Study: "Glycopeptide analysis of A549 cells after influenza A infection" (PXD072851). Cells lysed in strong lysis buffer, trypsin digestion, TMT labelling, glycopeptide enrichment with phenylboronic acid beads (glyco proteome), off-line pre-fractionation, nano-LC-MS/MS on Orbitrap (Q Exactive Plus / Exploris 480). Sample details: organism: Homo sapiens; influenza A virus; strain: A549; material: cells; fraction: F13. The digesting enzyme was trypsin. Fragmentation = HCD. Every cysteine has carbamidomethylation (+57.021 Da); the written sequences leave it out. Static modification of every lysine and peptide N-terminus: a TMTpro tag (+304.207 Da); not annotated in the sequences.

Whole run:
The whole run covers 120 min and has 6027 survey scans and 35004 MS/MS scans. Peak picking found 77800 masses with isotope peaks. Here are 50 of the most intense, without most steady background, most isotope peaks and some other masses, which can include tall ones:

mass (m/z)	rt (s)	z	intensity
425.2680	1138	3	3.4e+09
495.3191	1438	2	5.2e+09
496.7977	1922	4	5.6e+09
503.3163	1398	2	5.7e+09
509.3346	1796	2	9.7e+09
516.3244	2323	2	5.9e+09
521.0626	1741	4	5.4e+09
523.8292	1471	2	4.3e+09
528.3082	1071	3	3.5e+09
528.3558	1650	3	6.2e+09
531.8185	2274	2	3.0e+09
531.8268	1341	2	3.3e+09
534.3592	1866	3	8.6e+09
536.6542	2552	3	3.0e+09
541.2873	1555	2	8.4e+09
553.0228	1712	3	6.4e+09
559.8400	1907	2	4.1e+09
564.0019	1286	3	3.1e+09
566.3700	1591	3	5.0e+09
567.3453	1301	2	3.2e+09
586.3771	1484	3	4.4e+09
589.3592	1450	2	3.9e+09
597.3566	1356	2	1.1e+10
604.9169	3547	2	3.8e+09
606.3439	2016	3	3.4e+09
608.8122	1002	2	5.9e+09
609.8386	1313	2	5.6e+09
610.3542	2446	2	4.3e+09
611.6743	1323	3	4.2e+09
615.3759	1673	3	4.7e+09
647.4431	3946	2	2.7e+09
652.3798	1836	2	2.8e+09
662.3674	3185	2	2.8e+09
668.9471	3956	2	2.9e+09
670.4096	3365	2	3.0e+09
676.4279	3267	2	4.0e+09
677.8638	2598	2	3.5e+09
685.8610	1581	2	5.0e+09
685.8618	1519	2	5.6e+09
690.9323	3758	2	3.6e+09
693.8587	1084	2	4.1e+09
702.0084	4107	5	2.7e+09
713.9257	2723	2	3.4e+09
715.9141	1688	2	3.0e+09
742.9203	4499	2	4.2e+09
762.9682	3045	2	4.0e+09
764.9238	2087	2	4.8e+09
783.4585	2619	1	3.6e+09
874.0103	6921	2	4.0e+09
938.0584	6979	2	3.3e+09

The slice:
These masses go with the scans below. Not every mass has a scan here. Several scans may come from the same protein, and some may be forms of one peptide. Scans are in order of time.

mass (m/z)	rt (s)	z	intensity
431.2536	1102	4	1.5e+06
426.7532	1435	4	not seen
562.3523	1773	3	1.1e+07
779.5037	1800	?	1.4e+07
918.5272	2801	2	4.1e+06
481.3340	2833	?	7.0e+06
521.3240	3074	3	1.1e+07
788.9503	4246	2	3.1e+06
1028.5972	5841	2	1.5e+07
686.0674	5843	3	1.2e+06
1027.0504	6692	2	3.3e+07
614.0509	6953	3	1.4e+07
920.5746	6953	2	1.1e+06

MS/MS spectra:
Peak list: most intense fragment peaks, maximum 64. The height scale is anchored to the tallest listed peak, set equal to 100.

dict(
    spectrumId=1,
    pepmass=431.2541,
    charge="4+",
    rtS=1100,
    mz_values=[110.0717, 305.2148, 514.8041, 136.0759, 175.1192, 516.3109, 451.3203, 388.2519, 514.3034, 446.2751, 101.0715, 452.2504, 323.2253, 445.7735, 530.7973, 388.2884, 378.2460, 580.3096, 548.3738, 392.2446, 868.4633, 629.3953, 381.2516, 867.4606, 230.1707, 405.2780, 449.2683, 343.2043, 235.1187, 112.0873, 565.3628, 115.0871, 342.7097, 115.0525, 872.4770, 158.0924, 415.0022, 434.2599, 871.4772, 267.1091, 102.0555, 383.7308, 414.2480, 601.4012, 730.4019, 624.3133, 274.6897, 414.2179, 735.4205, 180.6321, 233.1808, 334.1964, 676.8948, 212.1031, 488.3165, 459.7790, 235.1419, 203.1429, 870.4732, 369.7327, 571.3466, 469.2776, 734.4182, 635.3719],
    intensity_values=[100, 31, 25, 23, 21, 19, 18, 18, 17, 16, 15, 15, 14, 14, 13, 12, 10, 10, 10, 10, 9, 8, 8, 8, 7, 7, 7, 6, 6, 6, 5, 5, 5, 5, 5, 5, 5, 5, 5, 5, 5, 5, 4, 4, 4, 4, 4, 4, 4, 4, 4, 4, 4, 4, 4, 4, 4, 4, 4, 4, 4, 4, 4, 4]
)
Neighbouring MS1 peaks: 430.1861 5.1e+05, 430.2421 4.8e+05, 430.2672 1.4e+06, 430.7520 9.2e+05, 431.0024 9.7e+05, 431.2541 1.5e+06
Annotated peaks:
y1 +K 451.3203
y2 +P 548.3738
y2++ 274.6897
y4++ +GR 381.2516
y5++ +E 445.7735
y6++ +H 514.3034
y6+++ 343.2043
b1 +M[Oxidation] 452.2504
b2 +Q 580.3096
b2-CH4SO 516.3109
b3-CH4SO 629.3953
Imm-Q 101.0715
Imm-E 102.0555
Imm-H 110.0717
Imm-R-NH3 112.0873
cleaved tag 305.2148
y5++ isotope 446.2751
y6++ isotope 514.8041
Rank 1: M[Oxidation]QLHEGRPK at M+2 (99%)

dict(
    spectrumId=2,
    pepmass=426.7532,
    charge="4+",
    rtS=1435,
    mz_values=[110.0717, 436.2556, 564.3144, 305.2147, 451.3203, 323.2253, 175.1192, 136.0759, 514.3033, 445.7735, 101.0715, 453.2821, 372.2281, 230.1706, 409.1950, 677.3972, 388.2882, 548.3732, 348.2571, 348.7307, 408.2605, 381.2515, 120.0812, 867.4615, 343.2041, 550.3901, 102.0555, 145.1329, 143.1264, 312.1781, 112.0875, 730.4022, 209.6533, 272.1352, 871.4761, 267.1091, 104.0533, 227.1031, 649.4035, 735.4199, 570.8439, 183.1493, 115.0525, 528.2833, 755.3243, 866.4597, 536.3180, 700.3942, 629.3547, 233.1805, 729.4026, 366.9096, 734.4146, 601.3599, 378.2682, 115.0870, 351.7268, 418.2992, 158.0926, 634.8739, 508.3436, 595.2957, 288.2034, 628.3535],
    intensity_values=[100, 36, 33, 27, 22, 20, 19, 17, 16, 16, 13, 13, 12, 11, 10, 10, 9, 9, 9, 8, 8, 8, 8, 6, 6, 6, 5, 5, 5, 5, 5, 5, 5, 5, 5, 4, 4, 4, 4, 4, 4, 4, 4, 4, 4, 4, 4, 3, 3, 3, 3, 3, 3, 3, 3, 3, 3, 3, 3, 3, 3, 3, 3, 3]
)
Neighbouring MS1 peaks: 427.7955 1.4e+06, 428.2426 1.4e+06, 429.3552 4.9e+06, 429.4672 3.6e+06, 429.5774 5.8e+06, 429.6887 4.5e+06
Annotated peaks:
y1 +K 451.3203
y2 +P 548.3732
y4++ +GR 381.2515
y5++ +E 445.7735
y6++ +H 514.3033
y6+++ 343.2041
y7++ +L 570.8439
y8++ +Q 634.8739
b1 +M 436.2556
b2 +Q 564.3144
b3 +L 677.3972
a1 408.2605
a2 536.3180
a3 649.4035
internal HE 267.1091
Imm-Q 101.0715
Imm-E 102.0555
Imm-M 104.0533
Imm-H 110.0717
Imm-R-NH3 112.0875
cleaved tag 305.2147
Rank 1: MQLHEGRPK (99%)

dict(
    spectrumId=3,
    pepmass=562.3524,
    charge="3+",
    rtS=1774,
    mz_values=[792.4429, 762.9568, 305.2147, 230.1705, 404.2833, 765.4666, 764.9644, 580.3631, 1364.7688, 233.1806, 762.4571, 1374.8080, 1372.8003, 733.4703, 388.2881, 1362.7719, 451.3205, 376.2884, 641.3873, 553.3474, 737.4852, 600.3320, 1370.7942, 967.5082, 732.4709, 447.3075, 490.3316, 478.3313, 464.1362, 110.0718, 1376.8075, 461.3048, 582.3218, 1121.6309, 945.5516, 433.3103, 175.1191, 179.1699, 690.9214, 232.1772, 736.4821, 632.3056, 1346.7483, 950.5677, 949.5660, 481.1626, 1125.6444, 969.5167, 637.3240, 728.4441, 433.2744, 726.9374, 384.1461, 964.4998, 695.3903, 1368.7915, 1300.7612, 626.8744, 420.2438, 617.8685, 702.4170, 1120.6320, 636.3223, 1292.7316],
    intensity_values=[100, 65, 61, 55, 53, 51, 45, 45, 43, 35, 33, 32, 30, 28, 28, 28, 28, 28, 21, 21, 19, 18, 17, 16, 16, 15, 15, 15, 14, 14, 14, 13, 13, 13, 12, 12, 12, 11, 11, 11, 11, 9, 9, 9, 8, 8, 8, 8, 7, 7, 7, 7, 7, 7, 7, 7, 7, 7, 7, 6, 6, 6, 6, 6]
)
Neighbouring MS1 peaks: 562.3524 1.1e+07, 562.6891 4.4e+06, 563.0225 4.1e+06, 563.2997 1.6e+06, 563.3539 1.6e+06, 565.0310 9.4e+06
Annotated peaks:
y1 +K 451.3205
y2 +E 580.3631
y3 +D 695.3903
y4 +P 792.4429
y6++ +GK 641.3873
b1 +V 404.2833
b2 +G 461.3048
b3++ +K 447.3075
b5++ +PD 553.3474
b6++ +E 617.8685
a1 376.2884
a2 433.3103
cleaved tag 305.2147
Rank 1: VGKPDEK (99%)

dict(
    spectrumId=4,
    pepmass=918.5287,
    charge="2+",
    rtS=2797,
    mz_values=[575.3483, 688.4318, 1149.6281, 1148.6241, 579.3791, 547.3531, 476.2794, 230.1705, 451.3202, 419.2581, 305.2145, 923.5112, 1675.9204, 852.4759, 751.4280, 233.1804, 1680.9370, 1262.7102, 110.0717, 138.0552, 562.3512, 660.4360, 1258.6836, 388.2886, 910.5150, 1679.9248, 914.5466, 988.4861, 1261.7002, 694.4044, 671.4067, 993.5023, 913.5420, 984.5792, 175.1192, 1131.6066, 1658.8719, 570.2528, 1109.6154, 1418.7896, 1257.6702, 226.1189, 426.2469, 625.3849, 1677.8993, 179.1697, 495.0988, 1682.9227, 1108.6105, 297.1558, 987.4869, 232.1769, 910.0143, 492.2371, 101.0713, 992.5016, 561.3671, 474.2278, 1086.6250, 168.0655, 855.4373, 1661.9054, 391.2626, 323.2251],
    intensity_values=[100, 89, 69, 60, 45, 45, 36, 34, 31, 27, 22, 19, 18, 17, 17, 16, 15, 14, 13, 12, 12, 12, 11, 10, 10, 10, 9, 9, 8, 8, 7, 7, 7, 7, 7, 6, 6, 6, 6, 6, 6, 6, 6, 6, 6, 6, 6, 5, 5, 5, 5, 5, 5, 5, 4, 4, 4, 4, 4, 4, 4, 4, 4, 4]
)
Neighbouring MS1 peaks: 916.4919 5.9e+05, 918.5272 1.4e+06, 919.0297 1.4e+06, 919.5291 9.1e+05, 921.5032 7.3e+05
Annotated peaks:
y1 +K 451.3202
y2 +Q 579.3791
y3 +D 694.4044
y4 +G 751.4280
y5 +T 852.4759
y6 +A 923.5112
y8 +PQ 1148.6241
y9 +L 1261.7002
b1 +N 419.2581
b2 +G 476.2794
b3 +V 575.3483
b4 +L 688.4318
b6 +PQ 913.5420
b7 +A 984.5792
b10 +TGD 1257.6702
y2-H2O 561.3671
y2-NH3 562.3512
y8-NH3 1131.6066
b4-NH3 671.4067
a1 391.2626
a3 547.3531
a4 660.4360
prec-NH3++ 910.0143
internal PQ 226.1189
internal PQA 297.1558
internal PQATGD 570.2528
Imm-Q 101.0713
cleaved tag 305.2145
prec-NH3++ isotope 910.5150
y8 isotope 1149.6281
Rank 1: NGVLPQATGDQK (99%)

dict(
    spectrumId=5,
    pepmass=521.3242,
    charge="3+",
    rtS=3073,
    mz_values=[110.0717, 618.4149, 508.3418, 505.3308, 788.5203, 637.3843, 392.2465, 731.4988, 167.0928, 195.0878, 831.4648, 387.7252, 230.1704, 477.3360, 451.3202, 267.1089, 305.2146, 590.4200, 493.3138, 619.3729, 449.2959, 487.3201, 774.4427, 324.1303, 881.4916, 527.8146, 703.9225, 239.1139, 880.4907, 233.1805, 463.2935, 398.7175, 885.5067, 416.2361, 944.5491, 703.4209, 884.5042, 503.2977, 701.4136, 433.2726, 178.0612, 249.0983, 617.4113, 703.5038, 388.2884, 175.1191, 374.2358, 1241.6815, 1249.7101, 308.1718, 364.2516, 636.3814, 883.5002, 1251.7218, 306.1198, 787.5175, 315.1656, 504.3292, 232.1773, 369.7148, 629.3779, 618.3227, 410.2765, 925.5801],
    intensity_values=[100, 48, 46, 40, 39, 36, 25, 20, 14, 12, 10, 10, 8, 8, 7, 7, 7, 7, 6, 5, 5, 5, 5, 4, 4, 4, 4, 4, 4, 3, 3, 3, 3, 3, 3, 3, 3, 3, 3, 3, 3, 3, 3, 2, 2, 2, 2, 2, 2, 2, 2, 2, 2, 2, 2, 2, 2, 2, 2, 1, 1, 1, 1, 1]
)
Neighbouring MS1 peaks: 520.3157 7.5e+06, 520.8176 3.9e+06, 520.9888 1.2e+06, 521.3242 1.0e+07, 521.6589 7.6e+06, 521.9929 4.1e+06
Annotated peaks:
y1 +K 451.3202
y2 +G 508.3418
y3 +E 637.3843
y4 +H 774.4427
y4++ 387.7252
y5 +G 831.4648
y5++ 416.2361
y6 +L 944.5491
b1 +S 392.2465
b2 +I 505.3308
b3 +L 618.4149
b4 +L 731.4988
b5 +G 788.5203
b6 +H 925.5801
b6++ 463.2935
b7++ +E 527.8146
y3-H2O 619.3729
b2-H2O 487.3201
a1 364.2516
a2 477.3360
a3 590.4200
a4 703.5038
internal GH-CO 167.0928
internal GH 195.0878
internal HE-CO 239.1139
internal HE-H2O 249.0983
internal HE 267.1089
internal GHE-H2O 306.1198
internal LGH 308.1718
internal GHE 324.1303
Imm-H 110.0717
cleaved tag 305.2146
Rank 1: SILLGHEGK (99%)

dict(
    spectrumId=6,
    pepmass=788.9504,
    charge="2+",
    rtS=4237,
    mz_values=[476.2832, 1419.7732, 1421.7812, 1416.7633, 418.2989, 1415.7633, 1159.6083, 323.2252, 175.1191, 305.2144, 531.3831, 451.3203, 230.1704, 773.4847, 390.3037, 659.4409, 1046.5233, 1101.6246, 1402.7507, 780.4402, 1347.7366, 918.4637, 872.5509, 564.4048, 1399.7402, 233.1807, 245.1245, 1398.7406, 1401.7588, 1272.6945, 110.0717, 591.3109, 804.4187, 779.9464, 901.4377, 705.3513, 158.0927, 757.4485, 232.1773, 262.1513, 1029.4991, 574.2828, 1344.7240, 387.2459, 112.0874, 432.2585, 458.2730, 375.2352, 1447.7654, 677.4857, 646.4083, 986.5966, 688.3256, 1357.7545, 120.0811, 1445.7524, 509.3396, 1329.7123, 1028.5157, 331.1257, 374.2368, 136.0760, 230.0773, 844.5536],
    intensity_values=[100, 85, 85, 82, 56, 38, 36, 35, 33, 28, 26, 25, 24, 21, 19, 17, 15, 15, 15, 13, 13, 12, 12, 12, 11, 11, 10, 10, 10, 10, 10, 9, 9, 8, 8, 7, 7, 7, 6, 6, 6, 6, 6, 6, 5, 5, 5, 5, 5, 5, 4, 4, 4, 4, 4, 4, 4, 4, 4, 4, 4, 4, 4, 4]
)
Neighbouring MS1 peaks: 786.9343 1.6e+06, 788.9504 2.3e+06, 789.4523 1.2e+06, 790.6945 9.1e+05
Annotated peaks:
y1 +R 175.1191
y2 +S 262.1513
y3 +L 375.2352
y4 +T 476.2832
y5 +D 591.3109
y6 +N 705.3513
y7 +V 804.4187
y8 +N 918.4637
y9 +Q 1046.5233
y10 +L 1159.6083
b1 +L 418.2989
b2 +L 531.3831
b3 +Q 659.4409
b4 +N 773.4847
b5 +V 872.5509
b6 +N 986.5966
b7 +D 1101.6246
y1-NH3 158.0927
y2-NH3 245.1245
y4-H2O 458.2730
y5-NH3 574.2828
y6-NH3 688.3256
y8-NH3 901.4377
y9-H2O 1028.5157
y9-NH3 1029.4991
a1 390.3037
a5 844.5536
prec-H2O++ 779.9464
prec-NH3++ 780.4402
internal ND 230.0773
internal NDT 331.1257
Imm-R-NH3 112.0874
cleaved tag 305.2144
Rank 1: LLQNVNDTLSR (99%)

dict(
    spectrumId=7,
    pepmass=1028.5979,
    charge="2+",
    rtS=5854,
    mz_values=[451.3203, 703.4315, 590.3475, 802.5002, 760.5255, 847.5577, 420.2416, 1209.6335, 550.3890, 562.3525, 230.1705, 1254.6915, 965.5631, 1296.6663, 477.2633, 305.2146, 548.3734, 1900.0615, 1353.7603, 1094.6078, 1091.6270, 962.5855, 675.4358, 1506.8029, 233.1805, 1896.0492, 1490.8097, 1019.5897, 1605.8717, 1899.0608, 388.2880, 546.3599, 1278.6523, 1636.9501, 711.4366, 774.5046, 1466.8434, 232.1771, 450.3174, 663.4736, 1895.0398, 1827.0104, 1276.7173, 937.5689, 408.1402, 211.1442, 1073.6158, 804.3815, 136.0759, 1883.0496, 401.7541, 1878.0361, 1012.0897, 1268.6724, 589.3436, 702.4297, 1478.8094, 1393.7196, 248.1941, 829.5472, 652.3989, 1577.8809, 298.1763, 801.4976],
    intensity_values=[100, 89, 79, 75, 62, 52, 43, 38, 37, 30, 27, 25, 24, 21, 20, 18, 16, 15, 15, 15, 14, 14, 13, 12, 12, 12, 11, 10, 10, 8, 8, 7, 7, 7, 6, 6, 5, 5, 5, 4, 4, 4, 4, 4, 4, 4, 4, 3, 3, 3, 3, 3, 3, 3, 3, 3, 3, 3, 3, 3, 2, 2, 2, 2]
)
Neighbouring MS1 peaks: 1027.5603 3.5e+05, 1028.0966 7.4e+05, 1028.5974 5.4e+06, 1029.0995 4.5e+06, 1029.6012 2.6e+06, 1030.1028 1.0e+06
Annotated peaks:
y1 +K 451.3203
y2 +V 550.3890
y3 +L 663.4736
y4 +P 760.5255
y5 +S 847.5577
y6 +D 962.5855
y7 +E 1091.6270
y8 +Y 1254.6915
y9 +V 1353.7603
y10 +I 1466.8434
y12 +GL 1636.9501
b1 +D 420.2416
b2 +G 477.2633
b3 +L 590.3475
b4 +I 703.4315
b5 +V 802.5002
b6 +Y 965.5631
b7 +E 1094.6078
b8 +D 1209.6335
b9 +S 1296.6663
b10 +P 1393.7196
b11 +L 1506.8029
b12 +V 1605.8717
y5-H2O 829.5472
y7-H2O 1073.6158
b9-H2O 1278.6523
a3 562.3525
a4 675.4358
a5 774.5046
a6 937.5689
a9 1268.6724
a11 1478.8094
a12 1577.8809
prec-H2O++ 1019.5897
internal PL 211.1442
internal SPL 298.1763
internal YED 408.1402
Imm-Y 136.0759
cleaved tag 305.2146
Rank 1: DGLIVYEDSPLVK (99%)

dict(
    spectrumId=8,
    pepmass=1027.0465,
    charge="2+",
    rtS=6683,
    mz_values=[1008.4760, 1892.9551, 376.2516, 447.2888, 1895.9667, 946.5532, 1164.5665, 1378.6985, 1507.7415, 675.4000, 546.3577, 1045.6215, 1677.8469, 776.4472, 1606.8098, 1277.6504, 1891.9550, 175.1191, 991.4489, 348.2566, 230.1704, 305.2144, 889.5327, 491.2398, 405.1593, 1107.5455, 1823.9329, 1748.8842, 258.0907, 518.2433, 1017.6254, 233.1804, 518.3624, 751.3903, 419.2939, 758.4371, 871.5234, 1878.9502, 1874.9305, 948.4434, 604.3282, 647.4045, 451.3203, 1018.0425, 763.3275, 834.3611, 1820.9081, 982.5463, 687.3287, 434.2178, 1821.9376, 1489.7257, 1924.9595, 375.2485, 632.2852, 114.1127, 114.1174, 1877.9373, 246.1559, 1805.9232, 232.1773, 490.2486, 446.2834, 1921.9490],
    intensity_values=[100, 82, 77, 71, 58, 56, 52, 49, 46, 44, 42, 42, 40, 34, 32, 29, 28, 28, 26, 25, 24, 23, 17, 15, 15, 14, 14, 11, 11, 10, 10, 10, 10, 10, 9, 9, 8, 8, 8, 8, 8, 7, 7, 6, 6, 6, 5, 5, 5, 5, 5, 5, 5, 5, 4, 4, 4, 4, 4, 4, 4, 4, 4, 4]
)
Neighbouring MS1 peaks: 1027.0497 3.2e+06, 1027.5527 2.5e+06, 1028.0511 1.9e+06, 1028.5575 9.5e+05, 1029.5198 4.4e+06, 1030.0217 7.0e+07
Annotated peaks:
y1 +R 175.1191
y2 +A 246.1559
y4 +GM 434.2178
y5 +G 491.2398
y6 +L 604.3282
y7 +F 751.3903
y9 +PC 1008.4760
y10 +V 1107.5455
y11 +G 1164.5665
y12 +L 1277.6504
y13 +T 1378.6985
y14 +E 1507.7415
y15 +V 1606.8098
y16 +A 1677.8469
b1 +A 376.2516
b2 +A 447.2888
b3 +V 546.3577
b4 +E 675.4000
b5 +T 776.4472
b6 +L 889.5327
b7 +G 946.5532
b8 +V 1045.6215
y9-NH3 991.4489
y14-H2O 1489.7257
b5-H2O 758.4371
b6-H2O 871.5234
a1 348.2566
a2 419.2939
a3 518.3624
a4 647.4045
a8 1017.6254
prec-H2O++ 1018.0425
internal PC 258.0907
internal PCF 405.1593
internal PCFL 518.2433
internal PCFLGG 632.2852
cleaved tag 305.2144
Rank 1: AAVETLGVPCFLGGMAR (99%)

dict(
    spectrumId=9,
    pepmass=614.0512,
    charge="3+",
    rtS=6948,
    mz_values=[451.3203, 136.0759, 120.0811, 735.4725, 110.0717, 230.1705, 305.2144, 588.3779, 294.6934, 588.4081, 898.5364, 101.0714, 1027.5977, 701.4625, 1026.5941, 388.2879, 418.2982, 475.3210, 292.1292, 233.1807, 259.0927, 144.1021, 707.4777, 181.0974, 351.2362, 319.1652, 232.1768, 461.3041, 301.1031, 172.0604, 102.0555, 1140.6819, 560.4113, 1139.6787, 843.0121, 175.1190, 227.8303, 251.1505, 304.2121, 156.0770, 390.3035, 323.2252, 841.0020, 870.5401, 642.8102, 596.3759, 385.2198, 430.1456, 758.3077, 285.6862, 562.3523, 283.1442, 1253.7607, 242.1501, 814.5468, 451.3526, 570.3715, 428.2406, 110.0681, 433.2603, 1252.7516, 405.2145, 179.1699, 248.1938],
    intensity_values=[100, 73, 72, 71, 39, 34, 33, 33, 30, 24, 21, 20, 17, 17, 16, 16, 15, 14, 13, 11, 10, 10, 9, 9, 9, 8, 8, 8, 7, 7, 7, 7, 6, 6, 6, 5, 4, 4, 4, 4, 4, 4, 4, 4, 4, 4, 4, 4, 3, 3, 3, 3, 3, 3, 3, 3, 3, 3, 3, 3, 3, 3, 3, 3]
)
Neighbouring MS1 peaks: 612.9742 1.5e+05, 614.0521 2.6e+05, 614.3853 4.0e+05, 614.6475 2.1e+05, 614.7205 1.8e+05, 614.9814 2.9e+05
Annotated peaks:
y1 +K 451.3203
y2 +H 588.3779
y2++ 294.6934
y3 +L 701.4625
y3++ 351.2362
y4 +L 814.5468
b1 +L 418.2982
b2 +G 475.3210
b3 +L 588.4081
b4 +F 735.4725
b5 +Y 898.5364
b6 +Q 1026.5941
b7 +L 1139.6787
b8 +L 1252.7516
y2-H2O 570.3715
a1 390.3035
a3 560.4113
a4 707.4777
a5 870.5401
internal QL 242.1501
internal LH 251.1505
internal YQ 292.1292
internal YQL 405.2145
Imm-Q 101.0714
Imm-H 110.0717
Imm-F 120.0811
Imm-Y 136.0759
cleaved tag 305.2144
b6 isotope 1027.5977
b7 isotope 1140.6819
b8 isotope 1253.7607
Rank 1: LGLFYQLLHK (99%)

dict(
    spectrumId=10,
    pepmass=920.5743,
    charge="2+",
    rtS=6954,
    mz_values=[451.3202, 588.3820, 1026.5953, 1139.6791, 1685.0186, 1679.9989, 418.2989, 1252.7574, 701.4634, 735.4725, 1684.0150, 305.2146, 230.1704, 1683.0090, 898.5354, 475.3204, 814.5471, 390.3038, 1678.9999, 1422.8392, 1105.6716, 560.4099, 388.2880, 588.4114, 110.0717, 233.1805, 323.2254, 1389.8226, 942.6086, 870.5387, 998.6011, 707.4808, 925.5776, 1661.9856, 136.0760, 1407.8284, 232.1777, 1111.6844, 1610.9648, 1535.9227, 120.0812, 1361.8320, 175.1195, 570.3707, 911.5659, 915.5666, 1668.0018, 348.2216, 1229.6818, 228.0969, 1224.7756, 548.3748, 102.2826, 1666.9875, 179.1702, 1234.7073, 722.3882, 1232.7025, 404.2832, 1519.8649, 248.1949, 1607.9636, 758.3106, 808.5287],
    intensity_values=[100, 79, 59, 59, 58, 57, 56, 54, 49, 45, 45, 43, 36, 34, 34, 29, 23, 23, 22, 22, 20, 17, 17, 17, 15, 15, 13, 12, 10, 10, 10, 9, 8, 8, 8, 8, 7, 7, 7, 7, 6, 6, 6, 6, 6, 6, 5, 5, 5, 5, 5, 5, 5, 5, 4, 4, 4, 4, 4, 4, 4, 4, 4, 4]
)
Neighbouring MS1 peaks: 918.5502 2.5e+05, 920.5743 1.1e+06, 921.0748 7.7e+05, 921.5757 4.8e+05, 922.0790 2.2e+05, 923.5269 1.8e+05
Same neutral mass as scan 9, at another charge and at about the same time. Recurring here: scan 9's b5, b6, b7, b8, y1, y2, y3 and y4.
Annotated peaks:
y1 +K 451.3202
y2 +H 588.3820
y3 +L 701.4634
y4 +L 814.5471
y5 +Q 942.6086
y6 +Y 1105.6716
y9 +GLF 1422.8392
b1 +L 418.2989
b2 +G 475.3204
b4 +LF 735.4725
b5 +Y 898.5354
b6 +Q 1026.5953
b7 +L 1139.6791
b8 +L 1252.7574
b9 +H 1389.8226
y2-H2O 570.3707
y5-NH3 925.5776
a1 390.3038
a3 560.4099
a4 707.4808
a5 870.5387
a6 998.6011
a7 1111.6844
a8 1224.7756
a9 1361.8320
prec-H2O++ 911.5659
Imm-H 110.0717
Imm-F 120.0812
Imm-Y 136.0760
cleaved tag 305.2146
Rank 1: LGLFYQLLHK (99%)

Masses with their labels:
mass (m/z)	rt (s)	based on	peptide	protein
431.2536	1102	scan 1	M[Oxidation]QLHEGRPK at M+2	CHD9
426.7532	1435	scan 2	MQLHEGRPK	CHD9
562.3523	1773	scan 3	VGKPDEK	CHD9
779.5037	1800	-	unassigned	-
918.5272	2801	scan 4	NGVLPQATGDQK	CHD9
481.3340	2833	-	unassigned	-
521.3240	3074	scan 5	SILLGHEGK	VWA8
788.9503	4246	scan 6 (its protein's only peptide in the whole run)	LLQNVNDTLSR	TRIM38 (rests on one peptide)
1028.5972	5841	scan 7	DGLIVYEDSPLVK	VWA8
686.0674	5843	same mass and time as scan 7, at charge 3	DGLIVYEDSPLVK	VWA8
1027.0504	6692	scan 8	AAVETLGVPCFLGGMAR	ILVBL
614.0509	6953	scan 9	LGLFYQLLHK	ILVBL
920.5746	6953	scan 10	LGLFYQLLHK	ILVBL

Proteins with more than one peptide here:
- Scans 1, 2, 3 and 4: 3 peptides of Chromodomain-helicase-DNA-binding protein 9 (CHD9, Q3L8U1). These scans cover residues 1710-1716, 2082-2093 and 2530-2538 of its 2897 residues.
- Scans 5 and 7: 2 peptides of von Willebrand factor A domain-containing protein 8 (VWA8, A3KMH1). These scans cover residues 344-352 and 824-836 of its 1905 residues.
- Scans 8, 9 and 10: 2 peptides of 2-hydroxyacyl-CoA lyase 2 (ILVBL, A1L0T0). These scans cover residues 36-45 and 306-322 of its 632 residues.